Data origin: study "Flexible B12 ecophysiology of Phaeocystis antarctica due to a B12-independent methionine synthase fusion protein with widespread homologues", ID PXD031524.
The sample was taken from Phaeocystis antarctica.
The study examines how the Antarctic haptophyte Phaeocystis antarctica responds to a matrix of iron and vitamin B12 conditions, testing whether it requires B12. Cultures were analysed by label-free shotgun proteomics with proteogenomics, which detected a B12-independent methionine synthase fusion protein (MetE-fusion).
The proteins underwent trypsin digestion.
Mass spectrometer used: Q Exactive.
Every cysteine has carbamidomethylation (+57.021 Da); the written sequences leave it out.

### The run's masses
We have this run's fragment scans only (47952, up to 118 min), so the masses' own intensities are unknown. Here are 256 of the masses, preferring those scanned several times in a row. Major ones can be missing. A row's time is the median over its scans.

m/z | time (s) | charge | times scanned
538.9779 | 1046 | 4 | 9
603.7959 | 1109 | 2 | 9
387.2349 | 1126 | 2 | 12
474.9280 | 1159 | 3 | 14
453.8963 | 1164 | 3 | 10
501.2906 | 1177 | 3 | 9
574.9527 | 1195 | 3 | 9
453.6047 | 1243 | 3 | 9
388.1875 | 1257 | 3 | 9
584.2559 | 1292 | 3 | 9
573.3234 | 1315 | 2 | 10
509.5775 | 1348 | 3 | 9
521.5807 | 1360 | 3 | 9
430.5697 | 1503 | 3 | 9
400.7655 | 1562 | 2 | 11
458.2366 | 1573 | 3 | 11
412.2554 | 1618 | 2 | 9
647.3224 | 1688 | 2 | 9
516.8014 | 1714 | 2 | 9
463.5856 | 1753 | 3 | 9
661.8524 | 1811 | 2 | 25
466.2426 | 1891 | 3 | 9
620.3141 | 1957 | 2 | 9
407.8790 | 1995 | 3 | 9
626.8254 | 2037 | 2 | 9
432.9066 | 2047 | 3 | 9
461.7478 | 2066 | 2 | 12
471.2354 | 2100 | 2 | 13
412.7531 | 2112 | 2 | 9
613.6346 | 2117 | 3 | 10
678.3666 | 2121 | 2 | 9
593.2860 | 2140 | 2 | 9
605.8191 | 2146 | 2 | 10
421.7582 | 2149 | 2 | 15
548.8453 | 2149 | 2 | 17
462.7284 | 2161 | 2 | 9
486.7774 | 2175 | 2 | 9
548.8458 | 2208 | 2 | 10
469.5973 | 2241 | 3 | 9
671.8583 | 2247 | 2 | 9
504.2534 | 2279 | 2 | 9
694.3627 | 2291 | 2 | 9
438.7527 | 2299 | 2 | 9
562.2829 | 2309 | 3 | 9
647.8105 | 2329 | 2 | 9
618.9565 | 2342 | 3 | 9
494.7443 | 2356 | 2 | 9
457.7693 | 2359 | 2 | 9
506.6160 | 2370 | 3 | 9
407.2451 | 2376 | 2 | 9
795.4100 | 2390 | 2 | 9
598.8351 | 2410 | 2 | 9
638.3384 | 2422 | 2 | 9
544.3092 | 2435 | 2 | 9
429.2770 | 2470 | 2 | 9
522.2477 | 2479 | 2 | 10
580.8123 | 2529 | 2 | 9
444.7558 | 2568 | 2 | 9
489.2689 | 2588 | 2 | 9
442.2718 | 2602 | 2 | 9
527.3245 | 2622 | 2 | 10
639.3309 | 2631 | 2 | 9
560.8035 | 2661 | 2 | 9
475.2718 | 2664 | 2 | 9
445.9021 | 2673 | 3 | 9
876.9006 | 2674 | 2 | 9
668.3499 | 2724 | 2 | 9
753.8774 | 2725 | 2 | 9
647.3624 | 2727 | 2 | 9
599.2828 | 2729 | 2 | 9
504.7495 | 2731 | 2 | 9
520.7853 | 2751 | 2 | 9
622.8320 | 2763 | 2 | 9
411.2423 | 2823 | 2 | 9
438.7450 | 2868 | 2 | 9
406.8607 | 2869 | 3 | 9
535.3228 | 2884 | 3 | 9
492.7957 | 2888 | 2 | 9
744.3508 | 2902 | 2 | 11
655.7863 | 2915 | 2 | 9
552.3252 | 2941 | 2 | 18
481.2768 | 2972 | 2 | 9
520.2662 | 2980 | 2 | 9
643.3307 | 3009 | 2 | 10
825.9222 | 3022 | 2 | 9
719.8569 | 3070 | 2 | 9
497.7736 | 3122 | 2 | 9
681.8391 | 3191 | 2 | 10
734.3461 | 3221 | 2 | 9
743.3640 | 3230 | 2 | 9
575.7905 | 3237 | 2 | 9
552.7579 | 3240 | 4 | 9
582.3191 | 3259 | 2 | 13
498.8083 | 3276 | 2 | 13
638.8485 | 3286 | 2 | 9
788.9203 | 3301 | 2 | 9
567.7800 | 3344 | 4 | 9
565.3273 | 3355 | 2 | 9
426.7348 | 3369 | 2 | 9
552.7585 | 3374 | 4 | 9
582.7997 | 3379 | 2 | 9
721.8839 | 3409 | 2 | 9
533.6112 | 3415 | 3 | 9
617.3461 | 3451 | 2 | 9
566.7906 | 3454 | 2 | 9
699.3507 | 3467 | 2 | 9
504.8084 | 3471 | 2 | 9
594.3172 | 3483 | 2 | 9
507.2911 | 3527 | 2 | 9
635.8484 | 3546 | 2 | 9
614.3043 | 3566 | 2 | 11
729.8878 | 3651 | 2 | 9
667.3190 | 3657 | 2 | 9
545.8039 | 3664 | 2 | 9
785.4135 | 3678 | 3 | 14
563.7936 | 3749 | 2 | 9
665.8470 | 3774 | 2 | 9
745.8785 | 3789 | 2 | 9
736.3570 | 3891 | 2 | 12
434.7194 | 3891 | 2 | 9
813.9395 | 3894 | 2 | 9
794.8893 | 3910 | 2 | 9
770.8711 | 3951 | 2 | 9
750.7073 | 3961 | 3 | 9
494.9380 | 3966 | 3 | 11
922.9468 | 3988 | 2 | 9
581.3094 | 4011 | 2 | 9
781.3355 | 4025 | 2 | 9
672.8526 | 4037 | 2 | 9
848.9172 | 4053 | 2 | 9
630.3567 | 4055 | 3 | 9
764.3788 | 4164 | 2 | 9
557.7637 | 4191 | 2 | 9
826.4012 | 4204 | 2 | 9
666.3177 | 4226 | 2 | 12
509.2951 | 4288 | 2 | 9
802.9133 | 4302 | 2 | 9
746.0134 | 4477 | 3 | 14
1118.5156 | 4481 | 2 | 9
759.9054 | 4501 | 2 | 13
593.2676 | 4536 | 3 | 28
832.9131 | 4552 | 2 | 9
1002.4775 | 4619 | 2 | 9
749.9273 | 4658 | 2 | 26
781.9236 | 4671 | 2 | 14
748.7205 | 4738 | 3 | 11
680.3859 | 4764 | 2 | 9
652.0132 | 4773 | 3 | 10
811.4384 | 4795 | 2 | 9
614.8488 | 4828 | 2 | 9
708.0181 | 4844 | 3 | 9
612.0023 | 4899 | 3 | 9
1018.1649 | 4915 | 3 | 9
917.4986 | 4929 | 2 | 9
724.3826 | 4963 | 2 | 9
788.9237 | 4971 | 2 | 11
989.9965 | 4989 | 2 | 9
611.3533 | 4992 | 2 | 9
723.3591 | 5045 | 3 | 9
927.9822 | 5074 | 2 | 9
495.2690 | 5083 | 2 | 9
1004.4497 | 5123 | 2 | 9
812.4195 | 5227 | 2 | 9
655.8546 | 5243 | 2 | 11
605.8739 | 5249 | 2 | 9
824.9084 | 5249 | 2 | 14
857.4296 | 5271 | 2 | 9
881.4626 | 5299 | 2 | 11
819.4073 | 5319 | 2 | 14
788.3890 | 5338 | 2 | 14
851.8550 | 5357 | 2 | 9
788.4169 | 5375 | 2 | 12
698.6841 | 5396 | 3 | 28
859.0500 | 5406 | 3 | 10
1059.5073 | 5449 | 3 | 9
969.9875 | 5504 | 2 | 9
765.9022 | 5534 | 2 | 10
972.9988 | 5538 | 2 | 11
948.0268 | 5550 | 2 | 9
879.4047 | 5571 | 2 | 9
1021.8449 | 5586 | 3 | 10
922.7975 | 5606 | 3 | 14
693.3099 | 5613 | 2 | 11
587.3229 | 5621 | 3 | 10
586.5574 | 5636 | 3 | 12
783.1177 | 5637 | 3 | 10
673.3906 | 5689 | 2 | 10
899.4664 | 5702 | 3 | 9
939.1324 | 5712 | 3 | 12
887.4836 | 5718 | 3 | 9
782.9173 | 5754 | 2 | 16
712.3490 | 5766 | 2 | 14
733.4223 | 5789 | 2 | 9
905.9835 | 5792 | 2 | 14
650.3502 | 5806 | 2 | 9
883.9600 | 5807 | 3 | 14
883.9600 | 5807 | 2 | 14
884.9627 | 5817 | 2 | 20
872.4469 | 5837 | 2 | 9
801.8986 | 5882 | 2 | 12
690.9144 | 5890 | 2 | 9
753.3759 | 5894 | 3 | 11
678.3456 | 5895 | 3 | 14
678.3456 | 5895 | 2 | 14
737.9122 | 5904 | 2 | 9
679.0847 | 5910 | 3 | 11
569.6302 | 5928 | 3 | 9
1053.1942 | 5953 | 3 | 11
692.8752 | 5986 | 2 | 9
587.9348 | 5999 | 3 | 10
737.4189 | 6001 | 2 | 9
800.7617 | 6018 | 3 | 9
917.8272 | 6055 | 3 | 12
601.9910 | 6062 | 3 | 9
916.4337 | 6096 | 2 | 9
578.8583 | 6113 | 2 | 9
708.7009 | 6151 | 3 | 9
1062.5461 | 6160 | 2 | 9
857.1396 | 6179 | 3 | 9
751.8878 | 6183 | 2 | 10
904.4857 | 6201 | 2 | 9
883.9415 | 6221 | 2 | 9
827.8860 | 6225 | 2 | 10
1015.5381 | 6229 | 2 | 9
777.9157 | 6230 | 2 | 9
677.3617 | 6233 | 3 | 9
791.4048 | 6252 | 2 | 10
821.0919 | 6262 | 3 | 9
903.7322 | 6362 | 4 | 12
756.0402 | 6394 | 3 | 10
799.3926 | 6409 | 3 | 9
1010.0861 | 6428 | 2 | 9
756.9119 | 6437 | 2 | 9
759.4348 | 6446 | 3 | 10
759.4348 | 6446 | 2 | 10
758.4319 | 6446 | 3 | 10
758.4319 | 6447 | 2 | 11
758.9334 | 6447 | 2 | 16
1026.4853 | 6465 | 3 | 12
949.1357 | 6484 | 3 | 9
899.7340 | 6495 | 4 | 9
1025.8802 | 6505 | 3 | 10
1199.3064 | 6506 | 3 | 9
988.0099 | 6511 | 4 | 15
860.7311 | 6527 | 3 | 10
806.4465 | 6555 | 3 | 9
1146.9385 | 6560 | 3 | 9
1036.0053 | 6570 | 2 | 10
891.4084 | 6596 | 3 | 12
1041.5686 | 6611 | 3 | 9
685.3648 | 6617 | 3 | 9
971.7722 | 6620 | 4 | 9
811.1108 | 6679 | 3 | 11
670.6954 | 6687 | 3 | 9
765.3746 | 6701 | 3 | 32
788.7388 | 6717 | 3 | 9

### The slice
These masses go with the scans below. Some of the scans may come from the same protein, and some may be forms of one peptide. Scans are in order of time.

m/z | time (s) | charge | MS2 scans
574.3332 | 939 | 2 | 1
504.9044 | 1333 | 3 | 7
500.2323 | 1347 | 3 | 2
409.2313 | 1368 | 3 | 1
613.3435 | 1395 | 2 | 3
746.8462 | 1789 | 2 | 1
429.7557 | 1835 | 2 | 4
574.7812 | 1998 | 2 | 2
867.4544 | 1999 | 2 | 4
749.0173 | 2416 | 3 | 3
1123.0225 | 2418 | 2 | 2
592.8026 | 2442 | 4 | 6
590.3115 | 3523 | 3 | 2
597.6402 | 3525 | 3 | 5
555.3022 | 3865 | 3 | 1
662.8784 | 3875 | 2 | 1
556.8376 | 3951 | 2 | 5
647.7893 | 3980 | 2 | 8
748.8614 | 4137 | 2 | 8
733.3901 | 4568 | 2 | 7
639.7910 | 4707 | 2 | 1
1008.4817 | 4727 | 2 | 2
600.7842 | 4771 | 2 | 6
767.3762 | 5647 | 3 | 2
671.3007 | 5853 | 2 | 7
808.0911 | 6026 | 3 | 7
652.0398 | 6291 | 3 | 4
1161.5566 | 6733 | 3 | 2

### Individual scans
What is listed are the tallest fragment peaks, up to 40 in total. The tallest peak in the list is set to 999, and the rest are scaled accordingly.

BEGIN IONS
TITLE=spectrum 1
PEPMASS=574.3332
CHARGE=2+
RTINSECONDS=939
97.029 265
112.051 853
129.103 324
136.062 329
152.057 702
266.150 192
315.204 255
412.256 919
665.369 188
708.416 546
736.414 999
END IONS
Ranked matches:
* RPTPAAAAPPAK, high
From: Myb-like domain-containing protein (PANT1444_LOCUS1243, A0A7S0H9S8)
Matched peaks: [(315.20, "y_3"), (412.26, "y_4"), (665.37, "b_7"), (736.41, "b_8"), (129.10, "y_1-18"), (708.42, "a_8"), (266.15, "int APP")]

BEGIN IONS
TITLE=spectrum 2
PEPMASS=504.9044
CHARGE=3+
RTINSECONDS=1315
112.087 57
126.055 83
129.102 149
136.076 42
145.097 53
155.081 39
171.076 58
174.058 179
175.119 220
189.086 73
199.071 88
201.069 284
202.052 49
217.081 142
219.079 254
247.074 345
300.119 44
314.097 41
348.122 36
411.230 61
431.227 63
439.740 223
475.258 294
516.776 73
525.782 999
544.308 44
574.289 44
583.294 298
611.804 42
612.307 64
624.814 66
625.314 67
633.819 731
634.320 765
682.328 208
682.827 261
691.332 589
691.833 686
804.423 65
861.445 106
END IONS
Ranked matches:
* MDTDTAGPYSK[+42.0470]ER, high
From: Tr-type G domain-containing protein (PANT1444_LOCUS10410, A0A7S0ELL7)
Matched peaks: [(175.12, "y_1"), (411.23, "y_6^2"), (439.74, "y_7^2"), (475.26, "y_8^2"), (525.78, "y_9^2"), (583.29, "y_10^2"), (633.82, "y_11^2"), (691.33, "y_12^2"), (247.07, "b_2"), (348.12, "b_3"), (544.31, "y_4-17"), (804.42, "y_6-17"), (861.45, "y_7-17"), (431.23, "y_7-17^2"), (516.78, "y_9-18^2"), (574.29, "y_10-18^2"), (624.81, "y_11-18^2"), (682.33, "y_12-18^2"), (219.08, "a_2"), (155.08, "int GP"), (189.09, "int DT-28"), (199.07, "int DT-18"), (217.08, "int DT"), (112.09, "immonium R-17"), (136.08, "immonium Y"), (625.31, "y_11-18^2 13C"), (634.32, "y_11^2 13C"), (682.83, "y_12-18^2 13C"), (691.83, "y_12^2 13C")]

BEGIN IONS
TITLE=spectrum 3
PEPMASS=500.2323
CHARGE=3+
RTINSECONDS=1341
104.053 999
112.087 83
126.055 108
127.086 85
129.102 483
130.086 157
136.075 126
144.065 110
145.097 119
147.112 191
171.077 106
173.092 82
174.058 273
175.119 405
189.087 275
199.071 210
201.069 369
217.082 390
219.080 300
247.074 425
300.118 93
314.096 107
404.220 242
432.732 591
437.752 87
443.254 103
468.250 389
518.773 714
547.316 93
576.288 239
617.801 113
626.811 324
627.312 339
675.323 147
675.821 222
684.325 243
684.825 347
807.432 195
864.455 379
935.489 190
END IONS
Compared with scan 2, this peptide measures about 14.02 Da lighter. Recurring here: scan 2's b_2 and y_1. Shifted by that mass, divided by the ion's charge: that scan's y_6^2 to 404.22, y_7^2 to 432.73, y_8^2 to 468.25, y_9^2 to 518.77, y_10^2 to 576.29.
Ranked matches:
* MDTDTAGPYSK[+28.0313]ER, high
From: Tr-type G domain-containing protein (PANT1444_LOCUS10410, A0A7S0ELL7)
Matched peaks: [(175.12, "y_1"), (547.32, "y_4"), (807.43, "y_6"), (404.22, "y_6^2"), (864.46, "y_7"), (432.73, "y_7^2"), (935.49, "y_8"), (468.25, "y_8^2"), (518.77, "y_9^2"), (576.29, "y_10^2"), (626.81, "y_11^2"), (684.33, "y_12^2"), (247.07, "b_2"), (617.80, "y_11-18^2"), (675.32, "y_12-18^2"), (219.08, "a_2"), (145.10, "int TA-28"), (173.09, "int TA"), (189.09, "int DT-28"), (199.07, "int DT-18"), (217.08, "int DT"), (104.05, "immonium M"), (112.09, "immonium R-17"), (136.08, "immonium Y"), (627.31, "y_11^2 13C"), (675.82, "y_12-18^2 13C"), (684.83, "y_12^2 13C")]

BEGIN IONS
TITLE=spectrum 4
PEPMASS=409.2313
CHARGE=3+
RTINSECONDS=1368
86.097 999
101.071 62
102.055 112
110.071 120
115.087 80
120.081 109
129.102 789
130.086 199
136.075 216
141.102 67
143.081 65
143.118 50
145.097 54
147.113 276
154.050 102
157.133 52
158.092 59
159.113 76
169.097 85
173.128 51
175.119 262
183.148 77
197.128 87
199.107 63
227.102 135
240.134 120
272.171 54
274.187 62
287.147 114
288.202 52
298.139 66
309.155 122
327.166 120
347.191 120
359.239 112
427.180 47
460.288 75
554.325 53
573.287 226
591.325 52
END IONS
Ranked matches:
* KVPAASVPEAEK, high
From: peptidylprolyl isomerase (PANT1444_LOCUS7498, A0A7S0EE94)
Matched peaks: [(147.11, "y_1"), (347.19, "y_3"), (573.29, "y_5"), (287.15, "y_5^2"), (554.33, "b_6"), (129.10, "y_1-18"), (130.09, "y_1-17"), (102.06, "immonium E")]

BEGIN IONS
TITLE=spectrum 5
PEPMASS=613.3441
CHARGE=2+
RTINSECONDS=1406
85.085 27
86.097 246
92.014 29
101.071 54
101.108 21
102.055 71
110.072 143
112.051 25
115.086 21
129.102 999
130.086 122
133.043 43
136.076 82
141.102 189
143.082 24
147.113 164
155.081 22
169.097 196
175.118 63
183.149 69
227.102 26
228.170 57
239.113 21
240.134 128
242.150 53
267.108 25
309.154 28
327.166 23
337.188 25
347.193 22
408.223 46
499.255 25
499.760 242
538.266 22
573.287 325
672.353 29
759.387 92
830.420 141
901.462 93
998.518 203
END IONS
Same neutral mass as scan 4, at another charge. Shared peaks include scan 4's y_1, y_3 and y_5.
Ranked matches:
* KVPAASVPEAEK, very high
From: peptidylprolyl isomerase (PANT1444_LOCUS7498, A0A7S0EE94)
Matched peaks: [(147.11, "y_1"), (347.19, "y_3"), (573.29, "y_5"), (672.35, "y_6"), (759.39, "y_7"), (830.42, "y_8"), (901.46, "y_9"), (998.52, "y_10"), (499.76, "y_10^2"), (228.17, "b_2"), (129.10, "y_1-18"), (130.09, "y_1-17"), (101.11, "a_1"), (240.13, "int PAA"), (327.17, "int PAAS"), (102.06, "immonium E")]

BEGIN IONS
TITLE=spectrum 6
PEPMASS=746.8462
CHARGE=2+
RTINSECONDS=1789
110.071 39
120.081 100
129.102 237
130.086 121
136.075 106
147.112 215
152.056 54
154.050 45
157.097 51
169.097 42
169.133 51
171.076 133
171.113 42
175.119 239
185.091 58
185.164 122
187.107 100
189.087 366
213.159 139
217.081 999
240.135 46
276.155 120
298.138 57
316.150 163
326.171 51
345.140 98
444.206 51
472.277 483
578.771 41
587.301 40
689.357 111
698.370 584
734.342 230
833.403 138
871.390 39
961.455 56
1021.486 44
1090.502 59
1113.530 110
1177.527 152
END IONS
Ranked matches:
* SEVSEQVM[+15.9949]DPVEK, very high
From: NADH dehydrogenase [ubiquinone] iron-sulfur protein 4, mitochondrial (PANT1444_LOCUS13568, A0A7S0EV83)
Matched peaks: [(147.11, "y_1"), (276.16, "y_2"), (472.28, "y_4"), (587.30, "y_5"), (734.34, "y_6"), (833.40, "y_7"), (961.46, "y_8"), (1090.50, "y_9"), (1177.53, "y_10"), (217.08, "b_2"), (316.15, "b_3"), (129.10, "y_1-18"), (130.09, "y_1-17"), (298.14, "b_3-18"), (189.09, "a_2"), (169.10, "int VS-18"), (187.11, "int VS"), (326.17, "int PVE"), (345.14, "int SEQ"), (444.21, "int VSEQ")]

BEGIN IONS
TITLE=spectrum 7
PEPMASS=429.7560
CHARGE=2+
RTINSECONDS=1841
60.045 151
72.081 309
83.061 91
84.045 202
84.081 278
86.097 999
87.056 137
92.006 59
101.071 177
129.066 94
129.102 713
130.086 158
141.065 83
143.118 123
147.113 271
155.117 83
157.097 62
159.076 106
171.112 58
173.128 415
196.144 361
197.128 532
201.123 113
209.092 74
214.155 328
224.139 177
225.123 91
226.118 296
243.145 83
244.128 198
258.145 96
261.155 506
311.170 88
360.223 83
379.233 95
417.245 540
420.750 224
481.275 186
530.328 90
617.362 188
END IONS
Ranked matches:
* QLSIGVNK, very high
From: Tr-type G domain-containing protein (PANT1444_LOCUS10410, A0A7S0ELL7)
Matched peaks: [(147.11, "y_1"), (261.16, "y_2"), (360.22, "y_3"), (417.25, "y_4"), (530.33, "y_5"), (617.36, "y_6"), (129.10, "y_1-18"), (130.09, "y_1-17"), (243.15, "y_2-18"), (244.13, "y_2-17"), (224.14, "b_2-18"), (225.12, "b_2-17"), (311.17, "b_3-18"), (481.28, "b_5-18"), (101.07, "a_1"), (214.16, "a_2"), (420.75, "p-18^2"), (143.12, "int IG-28"), (157.10, "int GV"), (171.11, "int IG"), (173.13, "int LS-28"), (201.12, "int LS"), (258.15, "int SIG"), (60.05, "immonium S"), (72.08, "immonium V"), (84.05, "immonium Q-17"), (84.08, "immonium K-17"), (86.10, "immonium L/I"), (87.06, "immonium N")]

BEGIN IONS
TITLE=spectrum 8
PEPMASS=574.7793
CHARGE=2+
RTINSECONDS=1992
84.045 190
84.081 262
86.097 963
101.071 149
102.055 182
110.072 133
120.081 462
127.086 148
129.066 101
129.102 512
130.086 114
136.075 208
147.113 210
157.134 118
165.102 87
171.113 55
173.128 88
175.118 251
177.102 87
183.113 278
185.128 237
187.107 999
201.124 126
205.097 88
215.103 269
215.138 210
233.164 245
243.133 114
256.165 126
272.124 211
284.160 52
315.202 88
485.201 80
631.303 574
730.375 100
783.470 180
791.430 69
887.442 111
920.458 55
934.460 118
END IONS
Ranked matches:
* DVGFVPQGSDK, high
From: peptidylprolyl isomerase (PANT1444_LOCUS7498, A0A7S0EE94)
Matched peaks: [(147.11, "y_1"), (631.30, "y_6"), (730.38, "y_7"), (934.46, "y_9"), (215.10, "b_2"), (272.12, "b_3"), (129.10, "y_1-18"), (130.09, "y_1-17"), (187.11, "a_2"), (485.20, "int PQGSD"), (84.05, "immonium Q-17"), (84.08, "immonium K-17"), (101.07, "immonium Q"), (120.08, "immonium F")]

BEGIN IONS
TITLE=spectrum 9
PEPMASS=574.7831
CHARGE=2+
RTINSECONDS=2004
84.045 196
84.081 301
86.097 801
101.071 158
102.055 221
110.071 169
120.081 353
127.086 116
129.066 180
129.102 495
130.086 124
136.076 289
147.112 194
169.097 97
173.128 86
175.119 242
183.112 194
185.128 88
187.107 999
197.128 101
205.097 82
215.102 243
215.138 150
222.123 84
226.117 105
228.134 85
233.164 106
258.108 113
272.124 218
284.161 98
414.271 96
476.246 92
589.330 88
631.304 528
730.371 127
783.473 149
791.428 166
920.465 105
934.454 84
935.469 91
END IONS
Same precursor as scan 8 and at about the same time. Shared peaks include scan 8's b_2, b_3, y_1, y_6, y_7 and y_9.
Ranked matches:
* DVGFVPQGSDK, very high
From: peptidylprolyl isomerase (PANT1444_LOCUS7498, A0A7S0EE94)
Matched peaks: [(147.11, "y_1"), (631.30, "y_6"), (730.37, "y_7"), (934.45, "y_9"), (215.10, "b_2"), (272.12, "b_3"), (129.10, "y_1-18"), (130.09, "y_1-17"), (187.11, "a_2"), (84.05, "immonium Q-17"), (84.08, "immonium K-17"), (101.07, "immonium Q"), (120.08, "immonium F")]

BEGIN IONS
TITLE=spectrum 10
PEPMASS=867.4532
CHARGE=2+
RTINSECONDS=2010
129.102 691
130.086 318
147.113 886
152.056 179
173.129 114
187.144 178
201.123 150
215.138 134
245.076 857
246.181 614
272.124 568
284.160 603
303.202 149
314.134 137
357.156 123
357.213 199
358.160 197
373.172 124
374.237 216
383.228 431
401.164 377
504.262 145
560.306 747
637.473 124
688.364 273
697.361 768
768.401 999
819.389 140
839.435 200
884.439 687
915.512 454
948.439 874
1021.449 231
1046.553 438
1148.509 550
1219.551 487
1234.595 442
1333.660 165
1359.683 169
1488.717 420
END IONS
Ranked matches: no confident match

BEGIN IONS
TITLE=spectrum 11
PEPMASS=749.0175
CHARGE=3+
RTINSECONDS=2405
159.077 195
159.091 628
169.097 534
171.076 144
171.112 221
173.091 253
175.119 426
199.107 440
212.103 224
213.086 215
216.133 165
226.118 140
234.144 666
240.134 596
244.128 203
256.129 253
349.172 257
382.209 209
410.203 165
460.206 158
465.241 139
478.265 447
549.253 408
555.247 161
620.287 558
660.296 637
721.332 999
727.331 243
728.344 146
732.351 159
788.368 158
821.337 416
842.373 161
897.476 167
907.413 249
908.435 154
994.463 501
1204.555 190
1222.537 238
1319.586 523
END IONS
Ranked matches:
* AATPAASTPGTPGGNSWTAAEDSK, high
From: Myb-like domain-containing protein (PANT1444_LOCUS1243, A0A7S0H9S8)
Matched peaks: [(234.14, "y_2"), (349.17, "y_3"), (549.25, "y_5"), (620.29, "y_6"), (721.33, "y_7"), (907.41, "y_8"), (1222.54, "y_12"), (1319.59, "y_13"), (660.30, "y_13^2"), (244.13, "b_3"), (460.21, "y_4-18"), (226.12, "b_3-18"), (465.24, "b_6-18"), (216.13, "a_3"), (159.08, "int AS"), (169.10, "int PA"), (171.11, "int TP-28"), (173.09, "int AT"), (199.11, "int TP"), (212.10, "int PGG"), (240.13, "int PAA"), (256.13, "int TPG"), (410.20, "int PGTPG"), (159.09, "immonium W")]

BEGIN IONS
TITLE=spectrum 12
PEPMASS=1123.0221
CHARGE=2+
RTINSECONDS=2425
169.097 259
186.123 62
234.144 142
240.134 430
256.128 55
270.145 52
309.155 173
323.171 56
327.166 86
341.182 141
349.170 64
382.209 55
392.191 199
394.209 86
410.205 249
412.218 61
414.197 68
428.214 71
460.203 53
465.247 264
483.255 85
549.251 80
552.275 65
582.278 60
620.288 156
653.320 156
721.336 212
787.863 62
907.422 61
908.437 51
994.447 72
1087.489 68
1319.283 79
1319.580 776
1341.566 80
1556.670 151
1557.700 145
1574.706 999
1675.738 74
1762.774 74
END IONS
Same neutral mass as scan 11, in a different charge state and at about the same time. The peaks in common include scan 11's y_2, y_3, y_5, y_6, y_7, y_8 and y_13.
Ranked matches:
* AATPAASTPGTPGGNSWTAAEDSK, high
From: Myb-like domain-containing protein (PANT1444_LOCUS1243, A0A7S0H9S8)
Matched peaks: [(234.14, "y_2"), (349.17, "y_3"), (549.25, "y_5"), (620.29, "y_6"), (721.34, "y_7"), (907.42, "y_8"), (994.45, "y_9"), (1319.58, "y_13"), (1574.71, "y_16"), (787.86, "y_16^2"), (1675.74, "y_17"), (1762.77, "y_18"), (341.18, "b_4"), (412.22, "b_5"), (483.26, "b_6"), (460.20, "y_4-18"), (323.17, "b_4-18"), (394.21, "b_5-18"), (465.25, "b_6-18"), (552.28, "b_7-18"), (653.32, "b_8-18"), (908.44, "b_11-18"), (169.10, "int PA"), (240.13, "int PAA"), (256.13, "int TPG"), (270.15, "int ATP"), (327.17, "int PAAS"), (410.21, "int PGTPG"), (428.21, "int PAAST")]

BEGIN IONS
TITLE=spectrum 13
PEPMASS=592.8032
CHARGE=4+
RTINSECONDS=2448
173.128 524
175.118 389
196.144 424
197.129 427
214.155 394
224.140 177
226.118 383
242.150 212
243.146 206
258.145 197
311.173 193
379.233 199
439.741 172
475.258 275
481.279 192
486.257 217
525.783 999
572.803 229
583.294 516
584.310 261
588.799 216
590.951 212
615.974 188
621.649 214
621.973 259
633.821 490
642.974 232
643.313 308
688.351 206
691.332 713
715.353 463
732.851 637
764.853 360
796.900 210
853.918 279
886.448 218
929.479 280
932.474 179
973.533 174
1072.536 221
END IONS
Compared with scan 2, this peptide measures about 855.49 Da heavier. Recurring here: that scan's y_1, y_7^2, y_8^2, y_9^2, y_10^2, y_11^2 and y_12^2.
Ranked matches:
* QLSIGVNKM[+15.9949]DTDTAGPYSK[+42.0470]ER, moderate
From: Tr-type G domain-containing protein (PANT1444_LOCUS10410, A0A7S0ELL7), if the peptide is right
Matched peaks: [(175.12, "y_1"), (439.74, "y_7^2"), (475.26, "y_8^2"), (525.78, "y_9^2"), (583.29, "y_10^2"), (633.82, "y_11^2"), (691.33, "y_12^2"), (764.85, "y_13^2"), (590.95, "y_15^3"), (642.97, "y_17^3"), (242.15, "b_2"), (932.47, "y_8-17"), (732.85, "y_13-64^2"), (224.14, "b_2-18"), (311.17, "b_3-18"), (481.28, "b_5-18"), (214.16, "a_2"), (226.12, "int AGP"), (243.15, "int NK"), (258.15, "int SIG"), (643.31, "y_17^3 13C")]

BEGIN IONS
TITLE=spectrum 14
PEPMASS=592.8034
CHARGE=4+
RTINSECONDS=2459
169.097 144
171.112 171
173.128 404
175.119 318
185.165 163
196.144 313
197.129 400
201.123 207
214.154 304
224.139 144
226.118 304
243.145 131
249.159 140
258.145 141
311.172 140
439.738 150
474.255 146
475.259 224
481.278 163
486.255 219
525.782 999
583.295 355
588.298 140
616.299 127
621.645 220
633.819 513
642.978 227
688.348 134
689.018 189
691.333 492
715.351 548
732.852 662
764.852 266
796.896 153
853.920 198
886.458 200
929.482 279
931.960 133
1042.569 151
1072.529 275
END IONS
Relative to scan 2, this peptide measures about 855.49 Da heavier. Recurring here: that scan's y_1, y_7^2, y_8^2, y_9^2, y_10^2, y_11^2 and y_12^2.
Ranked matches:
* QLSIGVNKM[+15.9949]DTDTAGPYSK[+42.0470]ER, moderate
From: Tr-type G domain-containing protein (PANT1444_LOCUS10410, A0A7S0ELL7), if the peptide is right
Matched peaks: [(175.12, "y_1"), (439.74, "y_7^2"), (475.26, "y_8^2"), (525.78, "y_9^2"), (583.30, "y_10^2"), (633.82, "y_11^2"), (691.33, "y_12^2"), (764.85, "y_13^2"), (642.98, "y_17^3"), (689.02, "b_19^3"), (732.85, "y_13-64^2"), (224.14, "b_2-18"), (311.17, "b_3-18"), (481.28, "b_5-18"), (214.15, "a_2"), (588.30, "p-18^4"), (171.11, "int IG"), (173.13, "int LS-28"), (201.12, "int LS"), (226.12, "int AGP"), (243.15, "int NK"), (258.15, "int SIG")]

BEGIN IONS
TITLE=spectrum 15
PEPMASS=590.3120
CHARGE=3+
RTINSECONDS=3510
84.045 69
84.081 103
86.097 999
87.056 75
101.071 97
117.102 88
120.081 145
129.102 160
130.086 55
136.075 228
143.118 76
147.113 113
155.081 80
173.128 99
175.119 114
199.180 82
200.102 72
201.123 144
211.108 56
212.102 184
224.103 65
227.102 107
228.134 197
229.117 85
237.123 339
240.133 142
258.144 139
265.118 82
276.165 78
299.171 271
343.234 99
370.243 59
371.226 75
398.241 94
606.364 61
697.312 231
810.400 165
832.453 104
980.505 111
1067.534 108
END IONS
Ranked matches:
* VQAVPNPGSSPEFAQLK, high
From: Chloroplast light harvesting protein (PANT1444_LOCUS8751, A0A7S0EKQ4)
Matched peaks: [(147.11, "y_1"), (606.36, "y_5"), (832.45, "y_7"), (228.13, "b_2"), (299.17, "b_3"), (398.24, "b_4"), (129.10, "y_1-18"), (130.09, "y_1-17"), (370.24, "y_3-18"), (371.23, "y_3-17"), (211.11, "b_2-17"), (84.05, "immonium E-18"), (84.08, "immonium K-17"), (86.10, "immonium L/I"), (87.06, "immonium N"), (101.07, "immonium Q"), (120.08, "immonium F")]
Probable co-eluting peptide: ISGLIYEETR, charge 2, m/z 590.81; its peaks: y_1 175.12, b_2 201.12, b_3 258.14, y_2 276.17, y_5 697.31, y_6 810.40, y_8 980.51, y_9 1067.53

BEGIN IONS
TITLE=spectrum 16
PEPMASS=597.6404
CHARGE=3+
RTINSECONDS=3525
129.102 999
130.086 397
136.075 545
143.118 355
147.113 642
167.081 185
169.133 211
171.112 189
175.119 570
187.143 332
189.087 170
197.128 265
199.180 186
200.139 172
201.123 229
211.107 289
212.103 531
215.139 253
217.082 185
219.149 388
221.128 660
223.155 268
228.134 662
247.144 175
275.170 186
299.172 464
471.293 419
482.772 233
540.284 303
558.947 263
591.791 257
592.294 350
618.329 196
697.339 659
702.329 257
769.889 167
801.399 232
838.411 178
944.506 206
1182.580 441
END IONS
Ranked matches:
* DTIKDEVMQIM[+15.9949]PVQK, moderate
From: Small ribosomal subunit protein uS5 (PANT1444_LOCUS16169, A0A7S0F1S5), if the peptide is right
Matched peaks: [(147.11, "y_1"), (275.17, "y_2"), (471.29, "y_4"), (618.33, "y_5"), (217.08, "b_2"), (702.33, "b_6"), (801.40, "b_7"), (129.10, "y_1-18"), (130.09, "y_1-17"), (189.09, "a_2")]

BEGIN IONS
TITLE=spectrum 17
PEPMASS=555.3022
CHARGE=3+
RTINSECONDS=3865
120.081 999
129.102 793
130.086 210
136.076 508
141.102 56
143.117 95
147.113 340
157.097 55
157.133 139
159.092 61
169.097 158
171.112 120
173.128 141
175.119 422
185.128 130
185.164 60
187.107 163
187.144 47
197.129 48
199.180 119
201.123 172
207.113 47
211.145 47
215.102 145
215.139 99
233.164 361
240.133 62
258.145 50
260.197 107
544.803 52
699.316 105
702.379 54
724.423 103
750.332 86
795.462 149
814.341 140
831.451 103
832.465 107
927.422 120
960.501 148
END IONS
Ranked matches:
* FLSDLKEGDIIQSAK, high
From: peptidylprolyl isomerase (PANT1444_LOCUS7498, A0A7S0EE94)
Matched peaks: [(147.11, "y_1"), (831.45, "y_8"), (960.50, "y_9"), (544.80, "y_10^2"), (702.38, "y_13^2"), (129.10, "y_1-18"), (130.09, "y_1-17"), (201.12, "y_2-17"), (233.16, "a_2"), (120.08, "immonium F")]

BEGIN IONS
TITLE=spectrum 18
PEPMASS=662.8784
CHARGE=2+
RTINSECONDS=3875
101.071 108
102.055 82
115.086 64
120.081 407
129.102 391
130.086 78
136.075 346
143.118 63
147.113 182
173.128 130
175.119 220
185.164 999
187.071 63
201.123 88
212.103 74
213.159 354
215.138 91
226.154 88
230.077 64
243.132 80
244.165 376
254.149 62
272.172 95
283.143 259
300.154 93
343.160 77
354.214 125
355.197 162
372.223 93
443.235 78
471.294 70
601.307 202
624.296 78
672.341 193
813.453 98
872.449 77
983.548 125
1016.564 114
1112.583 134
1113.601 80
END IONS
Ranked matches:
* VIEGLDNLVQPK, very high
From: peptidylprolyl isomerase (PANT1444_LOCUS7498, A0A7S0EE94)
Matched peaks: [(147.11, "y_1"), (244.17, "y_2"), (372.22, "y_3"), (471.29, "y_4"), (813.45, "y_7"), (983.55, "y_9"), (1112.58, "y_10"), (213.16, "b_2"), (129.10, "y_1-18"), (130.09, "y_1-17"), (226.15, "y_2-18"), (354.21, "y_3-18"), (355.20, "y_3-17"), (185.16, "a_2"), (187.07, "int EG"), (215.14, "int IE-28"), (230.08, "int DN"), (243.13, "int IE"), (300.15, "int IEG"), (343.16, "int LDN"), (101.07, "immonium Q"), (102.06, "immonium E")]

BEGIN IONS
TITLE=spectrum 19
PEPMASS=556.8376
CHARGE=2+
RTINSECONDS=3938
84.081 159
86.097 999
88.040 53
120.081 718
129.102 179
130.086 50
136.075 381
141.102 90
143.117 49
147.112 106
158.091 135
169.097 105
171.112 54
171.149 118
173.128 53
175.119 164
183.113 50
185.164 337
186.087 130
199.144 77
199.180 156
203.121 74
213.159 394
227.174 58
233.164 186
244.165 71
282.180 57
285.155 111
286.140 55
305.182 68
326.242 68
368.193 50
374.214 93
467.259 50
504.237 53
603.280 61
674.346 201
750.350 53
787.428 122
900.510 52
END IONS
Ranked matches:
* LLVLGLDNAGK, very high
From: Uncharacterized protein (PANT1444_LOCUS14293, A0A7S0HR76)
Matched peaks: [(147.11, "y_1"), (504.24, "y_5"), (674.35, "y_7"), (787.43, "y_8"), (227.17, "b_2"), (326.24, "b_3"), (129.10, "y_1-18"), (130.09, "y_1-17"), (199.18, "a_2"), (286.14, "int GLD"), (84.08, "immonium K-17"), (86.10, "immonium L/I"), (88.04, "immonium D")]
Probable co-eluting peptide: NAVVTVPAYFNDAQR, charge 3, m/z 555.62; its peaks: y_1 175.12, b_2 186.09, b_3 285.16, y_3 374.21, y_5 603.28, y_6 750.35

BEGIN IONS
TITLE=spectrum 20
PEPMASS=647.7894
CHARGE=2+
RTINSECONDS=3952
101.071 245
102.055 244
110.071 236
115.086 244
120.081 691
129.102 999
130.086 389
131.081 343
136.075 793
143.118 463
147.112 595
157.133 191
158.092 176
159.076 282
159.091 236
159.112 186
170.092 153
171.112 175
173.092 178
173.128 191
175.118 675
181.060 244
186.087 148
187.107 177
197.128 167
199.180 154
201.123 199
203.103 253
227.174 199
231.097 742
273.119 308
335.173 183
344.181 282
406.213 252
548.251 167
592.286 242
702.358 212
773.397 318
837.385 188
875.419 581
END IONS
Ranked matches:
* SANM[+15.9949]PWWAGMK, very high
From: Tr-type G domain-containing protein (PANT1444_LOCUS10410, A0A7S0ELL7)
Matched peaks: [(147.11, "y_1"), (335.17, "y_3"), (406.21, "y_4"), (592.29, "y_5"), (875.42, "y_7"), (159.08, "b_2"), (273.12, "b_3"), (129.10, "y_1-18"), (130.09, "y_1-17"), (131.08, "a_2"), (159.09, "immonium W")]

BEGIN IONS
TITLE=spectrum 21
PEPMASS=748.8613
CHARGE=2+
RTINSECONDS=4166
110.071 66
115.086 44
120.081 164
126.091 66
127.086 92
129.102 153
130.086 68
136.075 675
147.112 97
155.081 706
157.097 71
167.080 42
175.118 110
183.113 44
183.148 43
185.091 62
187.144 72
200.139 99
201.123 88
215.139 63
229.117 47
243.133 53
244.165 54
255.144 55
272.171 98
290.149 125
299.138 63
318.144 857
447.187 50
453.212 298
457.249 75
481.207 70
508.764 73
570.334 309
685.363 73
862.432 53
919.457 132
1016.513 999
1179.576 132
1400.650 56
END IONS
Ranked matches:
* PGYYPSFDLGQPR, very high
From: Chloroplast light harvesting protein (PANT1444_LOCUS8751, A0A7S0EKQ4)
Matched peaks: [(175.12, "y_1"), (272.17, "y_2"), (457.25, "y_4"), (570.33, "y_5"), (685.36, "y_6"), (919.46, "y_8"), (1016.51, "y_9"), (508.76, "y_9^2"), (1179.58, "y_10"), (155.08, "b_2"), (318.14, "b_3"), (481.21, "b_4"), (255.14, "y_2-17"), (127.09, "a_2"), (290.15, "a_3"), (453.21, "a_4"), (157.10, "int PS-28"), (167.08, "int PS-18"), (185.09, "int PS"), (201.12, "int DL-28"), (229.12, "int DL"), (447.19, "int PSFD"), (120.08, "immonium F"), (136.08, "immonium Y")]

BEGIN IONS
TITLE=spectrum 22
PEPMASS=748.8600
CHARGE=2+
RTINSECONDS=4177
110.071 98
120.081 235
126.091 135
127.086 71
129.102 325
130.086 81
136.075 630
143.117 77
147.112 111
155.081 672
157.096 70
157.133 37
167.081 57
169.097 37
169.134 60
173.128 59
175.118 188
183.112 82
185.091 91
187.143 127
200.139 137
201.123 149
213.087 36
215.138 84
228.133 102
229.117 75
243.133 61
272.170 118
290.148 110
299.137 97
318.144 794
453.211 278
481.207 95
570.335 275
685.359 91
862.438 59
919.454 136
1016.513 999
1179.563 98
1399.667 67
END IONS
Same precursor as scan 21 and at about the same time. Shared peaks include that scan's b_4, y_1, y_2, y_5, y_6, y_8, y_9 and y_10.
Ranked matches:
* PGYYPSFDLGQPR, very high
From: Chloroplast light harvesting protein (PANT1444_LOCUS8751, A0A7S0EKQ4)
Matched peaks: [(175.12, "y_1"), (272.17, "y_2"), (570.34, "y_5"), (685.36, "y_6"), (919.45, "y_8"), (1016.51, "y_9"), (1179.56, "y_10"), (1399.67, "y_12"), (155.08, "b_2"), (318.14, "b_3"), (481.21, "b_4"), (127.09, "a_2"), (290.15, "a_3"), (453.21, "a_4"), (157.10, "int PS-28"), (167.08, "int PS-18"), (185.09, "int PS"), (201.12, "int DL-28"), (229.12, "int DL"), (120.08, "immonium F"), (136.08, "immonium Y")]

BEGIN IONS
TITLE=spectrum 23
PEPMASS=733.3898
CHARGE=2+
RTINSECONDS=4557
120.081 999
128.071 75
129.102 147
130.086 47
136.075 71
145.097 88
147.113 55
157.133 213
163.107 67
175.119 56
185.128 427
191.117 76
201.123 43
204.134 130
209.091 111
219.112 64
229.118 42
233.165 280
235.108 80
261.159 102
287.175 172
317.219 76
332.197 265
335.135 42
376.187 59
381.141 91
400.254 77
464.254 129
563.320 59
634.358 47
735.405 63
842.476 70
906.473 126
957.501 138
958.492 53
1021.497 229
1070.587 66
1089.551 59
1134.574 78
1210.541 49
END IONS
Ranked matches:
* IAFLDGNTAVM[+15.9949]LGK, very high
From: Tr-type G domain-containing protein (PANT1444_LOCUS10410, A0A7S0ELL7)
Matched peaks: [(147.11, "y_1"), (204.13, "y_2"), (317.22, "y_3"), (464.25, "y_4"), (563.32, "y_5"), (634.36, "y_6"), (735.41, "y_7"), (906.47, "y_9"), (1021.50, "y_10"), (1134.57, "y_11"), (185.13, "b_2"), (332.20, "b_3"), (129.10, "y_1-18"), (130.09, "y_1-17"), (400.25, "y_4-64"), (842.48, "y_9-64"), (957.50, "y_10-64"), (1070.59, "y_11-64"), (157.13, "a_2"), (191.12, "int AF-28"), (201.12, "int LD-28"), (219.11, "int AF"), (229.12, "int LD"), (233.17, "int FL-28"), (261.16, "int FL"), (376.19, "int FLD"), (120.08, "immonium F")]

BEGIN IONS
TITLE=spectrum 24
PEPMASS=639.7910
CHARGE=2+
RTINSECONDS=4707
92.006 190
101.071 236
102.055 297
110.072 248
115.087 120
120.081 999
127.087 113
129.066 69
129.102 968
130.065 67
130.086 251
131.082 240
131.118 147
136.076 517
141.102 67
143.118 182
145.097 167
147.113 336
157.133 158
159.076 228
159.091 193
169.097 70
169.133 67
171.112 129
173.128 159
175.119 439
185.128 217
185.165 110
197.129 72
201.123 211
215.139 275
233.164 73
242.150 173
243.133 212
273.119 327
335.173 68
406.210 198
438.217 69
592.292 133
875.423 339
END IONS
Against scan 20, the neutral mass is about 16.00 Da lighter. Shared peaks include that scan's b_2, b_3, y_1, y_3, y_4, y_5 and y_7.
Ranked matches:
* SANMPWWAGMK, very high
From: Tr-type G domain-containing protein (PANT1444_LOCUS10410, A0A7S0ELL7)
Matched peaks: [(147.11, "y_1"), (335.17, "y_3"), (406.21, "y_4"), (592.29, "y_5"), (875.42, "y_7"), (438.22, "y_7^2"), (159.08, "b_2"), (273.12, "b_3"), (129.10, "y_1-18"), (130.09, "y_1-17"), (131.08, "a_2"), (159.09, "immonium W")]

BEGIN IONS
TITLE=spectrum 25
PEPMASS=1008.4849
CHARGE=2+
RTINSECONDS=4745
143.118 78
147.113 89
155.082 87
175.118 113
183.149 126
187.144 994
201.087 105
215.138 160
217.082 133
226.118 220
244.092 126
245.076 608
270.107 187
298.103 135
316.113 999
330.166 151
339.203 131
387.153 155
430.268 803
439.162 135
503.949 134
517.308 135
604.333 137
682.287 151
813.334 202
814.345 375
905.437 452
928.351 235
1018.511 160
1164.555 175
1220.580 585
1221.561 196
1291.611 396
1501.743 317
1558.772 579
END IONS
Ranked matches:
* DEAAAGPLASDIWDSSPSVK, very high
From: Uncharacterized protein (PANT1444_LOCUS11869, A0A7S0HR61)
Matched peaks: [(147.11, "y_1"), (430.27, "y_4"), (517.31, "y_5"), (604.33, "y_6"), (905.44, "y_8"), (1018.51, "y_9"), (1220.58, "y_11"), (1291.61, "y_12"), (1501.74, "y_14"), (1558.77, "y_15"), (245.08, "b_2"), (316.11, "b_3"), (387.15, "b_4"), (298.10, "b_3-18"), (217.08, "a_2"), (155.08, "int GP"), (201.09, "int EA"), (226.12, "int AGP"), (339.20, "int AGPL")]

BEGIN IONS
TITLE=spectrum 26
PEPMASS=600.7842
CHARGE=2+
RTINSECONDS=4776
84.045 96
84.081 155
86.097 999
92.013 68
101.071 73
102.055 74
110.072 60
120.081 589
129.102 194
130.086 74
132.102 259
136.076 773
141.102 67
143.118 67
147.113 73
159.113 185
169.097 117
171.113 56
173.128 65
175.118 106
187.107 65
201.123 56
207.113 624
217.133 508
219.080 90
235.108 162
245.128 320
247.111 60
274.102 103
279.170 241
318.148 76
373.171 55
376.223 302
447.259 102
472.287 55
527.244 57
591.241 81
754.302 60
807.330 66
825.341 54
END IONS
Ranked matches:
* AYSGEVM[+15.9949]APFL, very high
From: Chloroplast light harvesting protein (PANT1444_LOCUS8751, A0A7S0EKQ4)
Matched peaks: [(132.10, "y_1"), (279.17, "y_2"), (376.22, "y_3"), (447.26, "y_4"), (235.11, "b_2"), (754.30, "b_7"), (825.34, "b_8"), (807.33, "b_8-18"), (207.11, "a_2"), (141.10, "int AP-28"), (169.10, "int AP"), (217.13, "int PF-28"), (219.08, "int M[+15.9949]A"), (245.13, "int PF"), (247.11, "int VM[+15.9949]"), (274.10, "int SGE"), (318.15, "int VM[+15.9949]A"), (373.17, "int SGEV"), (84.05, "immonium E-18"), (86.10, "immonium L/I"), (102.06, "immonium E"), (120.08, "immonium F"), (136.08, "immonium Y")]

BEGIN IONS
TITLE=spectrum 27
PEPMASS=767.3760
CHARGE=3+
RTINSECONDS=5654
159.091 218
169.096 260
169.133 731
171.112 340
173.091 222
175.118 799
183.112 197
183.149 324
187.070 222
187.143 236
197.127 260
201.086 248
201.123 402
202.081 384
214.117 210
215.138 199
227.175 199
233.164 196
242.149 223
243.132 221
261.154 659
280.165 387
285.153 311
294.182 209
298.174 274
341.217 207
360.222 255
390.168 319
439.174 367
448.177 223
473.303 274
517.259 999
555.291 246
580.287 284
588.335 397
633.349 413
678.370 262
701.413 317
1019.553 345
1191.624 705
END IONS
Ranked matches:
* M[+15.9949]EIDGYTSPVTAGNFIDLVNK, high
From: peptidylprolyl isomerase (PANT1444_LOCUS7498, A0A7S0EE94)
Matched peaks: [(261.15, "y_2"), (360.22, "y_3"), (473.30, "y_4"), (588.34, "y_5"), (701.41, "y_6"), (1019.55, "y_9"), (1191.62, "y_11"), (390.17, "b_3"), (280.17, "int PVT-18"), (298.17, "int PVT")]

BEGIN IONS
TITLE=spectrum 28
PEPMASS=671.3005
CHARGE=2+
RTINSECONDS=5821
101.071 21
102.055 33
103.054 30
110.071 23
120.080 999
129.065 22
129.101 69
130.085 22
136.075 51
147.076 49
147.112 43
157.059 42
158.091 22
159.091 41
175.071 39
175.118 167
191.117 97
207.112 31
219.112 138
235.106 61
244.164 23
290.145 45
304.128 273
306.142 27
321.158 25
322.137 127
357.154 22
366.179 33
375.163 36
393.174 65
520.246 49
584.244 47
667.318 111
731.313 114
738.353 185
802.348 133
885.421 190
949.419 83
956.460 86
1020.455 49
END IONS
Ranked matches:
* SSFAFAFFM[+15.9949]DR, very high
From: Tr-type G domain-containing protein (PANT1444_LOCUS10410, A0A7S0ELL7)
Matched peaks: [(175.12, "y_1"), (290.15, "y_2"), (584.24, "y_4"), (731.31, "y_5"), (802.35, "y_6"), (949.42, "y_7"), (1020.46, "y_8"), (175.07, "b_2"), (322.14, "b_3"), (393.17, "b_4"), (158.09, "y_1-17"), (520.25, "y_4-64"), (667.32, "y_5-64"), (357.15, "y_5-18^2"), (738.35, "y_6-64"), (885.42, "y_7-64"), (956.46, "y_8-64"), (157.06, "b_2-18"), (304.13, "b_3-18"), (375.16, "b_4-18"), (147.08, "a_2"), (191.12, "int FA-28"), (207.11, "int SF-28"), (219.11, "int FA"), (235.11, "int SF"), (306.14, "int SFA"), (366.18, "int FAF"), (120.08, "immonium F")]

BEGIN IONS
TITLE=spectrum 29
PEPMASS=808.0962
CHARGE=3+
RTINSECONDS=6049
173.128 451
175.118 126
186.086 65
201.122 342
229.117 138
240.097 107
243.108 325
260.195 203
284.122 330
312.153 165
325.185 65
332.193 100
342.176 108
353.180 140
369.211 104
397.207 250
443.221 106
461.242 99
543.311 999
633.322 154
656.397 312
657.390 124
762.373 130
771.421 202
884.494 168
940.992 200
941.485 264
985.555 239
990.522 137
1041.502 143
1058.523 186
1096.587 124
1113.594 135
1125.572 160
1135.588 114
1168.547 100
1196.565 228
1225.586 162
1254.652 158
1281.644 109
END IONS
Ranked matches: no confident match

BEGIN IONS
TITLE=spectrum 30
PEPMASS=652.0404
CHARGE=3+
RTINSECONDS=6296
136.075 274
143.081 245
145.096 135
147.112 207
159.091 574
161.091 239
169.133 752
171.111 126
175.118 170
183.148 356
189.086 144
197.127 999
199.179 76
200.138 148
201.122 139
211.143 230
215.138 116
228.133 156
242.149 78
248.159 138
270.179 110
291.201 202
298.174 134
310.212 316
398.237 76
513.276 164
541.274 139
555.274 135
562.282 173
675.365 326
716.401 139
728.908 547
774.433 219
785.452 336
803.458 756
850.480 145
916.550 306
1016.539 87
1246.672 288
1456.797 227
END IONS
Ranked matches: no peptide assigned

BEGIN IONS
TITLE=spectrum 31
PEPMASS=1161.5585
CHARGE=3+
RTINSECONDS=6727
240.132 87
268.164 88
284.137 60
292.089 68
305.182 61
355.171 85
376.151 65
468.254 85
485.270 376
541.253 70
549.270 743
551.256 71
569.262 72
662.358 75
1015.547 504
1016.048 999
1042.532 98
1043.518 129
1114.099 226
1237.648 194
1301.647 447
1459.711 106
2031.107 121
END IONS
Ranked matches:
* WPWALSTSLPDYSSFDGLSAPAVWDALPM[+15.9949]ASK, high
From: Chloroplast light harvesting protein (PANT1444_LOCUS8751, A0A7S0EKQ4)
Matched peaks: [(305.18, "y_3"), (549.27, "y_5"), (662.36, "y_6"), (1301.65, "y_12"), (1459.71, "y_14"), (284.14, "b_2"), (541.25, "b_4"), (1042.53, "b_9"), (485.27, "y_5-64"), (1237.65, "y_12-64"), (240.13, "int APA"), (268.16, "int PAV"), (376.15, "int PDY")]

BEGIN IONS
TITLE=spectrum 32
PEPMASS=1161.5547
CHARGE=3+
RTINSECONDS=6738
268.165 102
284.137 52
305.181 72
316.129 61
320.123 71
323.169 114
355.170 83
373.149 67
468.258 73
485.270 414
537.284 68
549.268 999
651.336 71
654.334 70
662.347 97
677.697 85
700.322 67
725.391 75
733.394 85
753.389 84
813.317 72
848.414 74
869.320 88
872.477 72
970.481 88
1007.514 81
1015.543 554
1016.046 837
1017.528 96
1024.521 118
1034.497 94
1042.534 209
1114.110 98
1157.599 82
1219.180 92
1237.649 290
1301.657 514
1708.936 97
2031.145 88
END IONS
The same precursor as scan 31 and at about the same time. The peaks in common include that scan's b_2, b_9, y_3, y_5, y_6 and y_12.
Ranked matches:
* WPWALSTSLPDYSSFDGLSAPAVWDALPM[+15.9949]ASK, high
From: Chloroplast light harvesting protein (PANT1444_LOCUS8751, A0A7S0EKQ4)
Matched peaks: [(305.18, "y_3"), (549.27, "y_5"), (662.35, "y_6"), (733.39, "y_7"), (848.41, "y_8"), (1034.50, "y_9"), (1301.66, "y_12"), (651.34, "y_12^2"), (284.14, "b_2"), (654.33, "b_5"), (1042.53, "b_9"), (485.27, "y_5-64"), (323.17, "y_6-17^2"), (1237.65, "y_12-64"), (1024.52, "b_9-18"), (268.17, "int PAV"), (320.12, "int FDG"), (373.15, "int WDA"), (468.26, "int PWAL")]

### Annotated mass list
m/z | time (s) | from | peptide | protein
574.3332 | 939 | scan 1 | RPTPAAAAPPAK | Myb-like domain-containing protein (A0A7S0H9S8)
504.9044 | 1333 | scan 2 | MDTDTAGPYSK[+42.0470]ER | Tr-type G domain-containing protein (A0A7S0ELL7)
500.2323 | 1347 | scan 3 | MDTDTAGPYSK[+28.0313]ER | Tr-type G domain-containing protein (A0A7S0ELL7)
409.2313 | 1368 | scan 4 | KVPAASVPEAEK | peptidylprolyl isomerase (A0A7S0EE94)
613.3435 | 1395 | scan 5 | KVPAASVPEAEK | peptidylprolyl isomerase (A0A7S0EE94)
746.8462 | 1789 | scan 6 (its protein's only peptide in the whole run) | SEVSEQVM[+15.9949]DPVEK | NADH dehydrogenase [ubiquinone] iron-sulfur protein 4, mitochondrial (A0A7S0EV83) (rests on one peptide)
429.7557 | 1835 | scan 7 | QLSIGVNK | Tr-type G domain-containing protein (A0A7S0ELL7)
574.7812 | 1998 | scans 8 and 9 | DVGFVPQGSDK | peptidylprolyl isomerase (A0A7S0EE94)
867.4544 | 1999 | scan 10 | no label | -
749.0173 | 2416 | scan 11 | AATPAASTPGTPGGNSWTAAEDSK | Myb-like domain-containing protein (A0A7S0H9S8)
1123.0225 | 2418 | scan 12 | AATPAASTPGTPGGNSWTAAEDSK | Myb-like domain-containing protein (A0A7S0H9S8)
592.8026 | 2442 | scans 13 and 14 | QLSIGVNKM[+15.9949]DTDTAGPYSK[+42.0470]ER (uncertain) | Tr-type G domain-containing protein (A0A7S0ELL7), if the peptide is right
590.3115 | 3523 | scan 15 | VQAVPNPGSSPEFAQLK | Chloroplast light harvesting protein (A0A7S0EKQ4)
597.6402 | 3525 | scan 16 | DTIKDEVMQIM[+15.9949]PVQK (uncertain) | Small ribosomal subunit protein uS5 (A0A7S0F1S5), if the peptide is right
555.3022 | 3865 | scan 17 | FLSDLKEGDIIQSAK | peptidylprolyl isomerase (A0A7S0EE94)
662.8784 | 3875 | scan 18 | VIEGLDNLVQPK | peptidylprolyl isomerase (A0A7S0EE94)
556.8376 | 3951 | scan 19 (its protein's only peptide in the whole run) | LLVLGLDNAGK | Uncharacterized protein (A0A7S0HR76) (rests on one peptide)
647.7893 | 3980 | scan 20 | SANM[+15.9949]PWWAGMK | Tr-type G domain-containing protein (A0A7S0ELL7)
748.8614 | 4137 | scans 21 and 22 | PGYYPSFDLGQPR | Chloroplast light harvesting protein (A0A7S0EKQ4)
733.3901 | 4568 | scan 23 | IAFLDGNTAVM[+15.9949]LGK | Tr-type G domain-containing protein (A0A7S0ELL7)
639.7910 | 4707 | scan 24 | SANMPWWAGMK | Tr-type G domain-containing protein (A0A7S0ELL7)
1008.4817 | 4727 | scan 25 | DEAAAGPLASDIWDSSPSVK | Uncharacterized protein (A0A7S0HR61)
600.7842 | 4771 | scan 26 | AYSGEVM[+15.9949]APFL | Chloroplast light harvesting protein (A0A7S0EKQ4)
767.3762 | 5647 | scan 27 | M[+15.9949]EIDGYTSPVTAGNFIDLVNK | peptidylprolyl isomerase (A0A7S0EE94)
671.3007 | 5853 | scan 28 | SSFAFAFFM[+15.9949]DR | Tr-type G domain-containing protein (A0A7S0ELL7)
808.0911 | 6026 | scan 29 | no label | -
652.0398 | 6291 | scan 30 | no label | -
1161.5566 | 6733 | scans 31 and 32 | WPWALSTSLPDYSSFDGLSAPAVWDALPM[+15.9949]ASK | Chloroplast light harvesting protein (A0A7S0EKQ4)

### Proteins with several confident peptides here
- Scans 1, 11 and 12: 2 peptides of Myb-like domain-containing protein (PANT1444_LOCUS1243, A0A7S0H9S8). These scans cover residues 24-35 and 52-75 of its 118 residues.
- Scans 2, 3, 7, 20, 23, 24 and 28: 5 peptides of Tr-type G domain-containing protein (PANT1444_LOCUS10410, A0A7S0ELL7). These scans cover residues 53-63, 155-175, 218-228 and 446-459 of its 479 residues. Scans 13 and 14 may belong here too.
- Scans 4, 5, 8, 9, 17, 18 and 27: 5 peptides of peptidylprolyl isomerase (PANT1444_LOCUS7498, A0A7S0EE94). These scans cover residues 138-149, 246-266, 295-305 and 396-422 of its 422 residues.
- Scans 15, 21, 22, 26, 31 and 32: 4 peptides of Chloroplast light harvesting protein (PANT1444_LOCUS8751, A0A7S0EKQ4). These scans cover residues 41-57, 119-150, 184-196 and 270-280 of its 280 residues.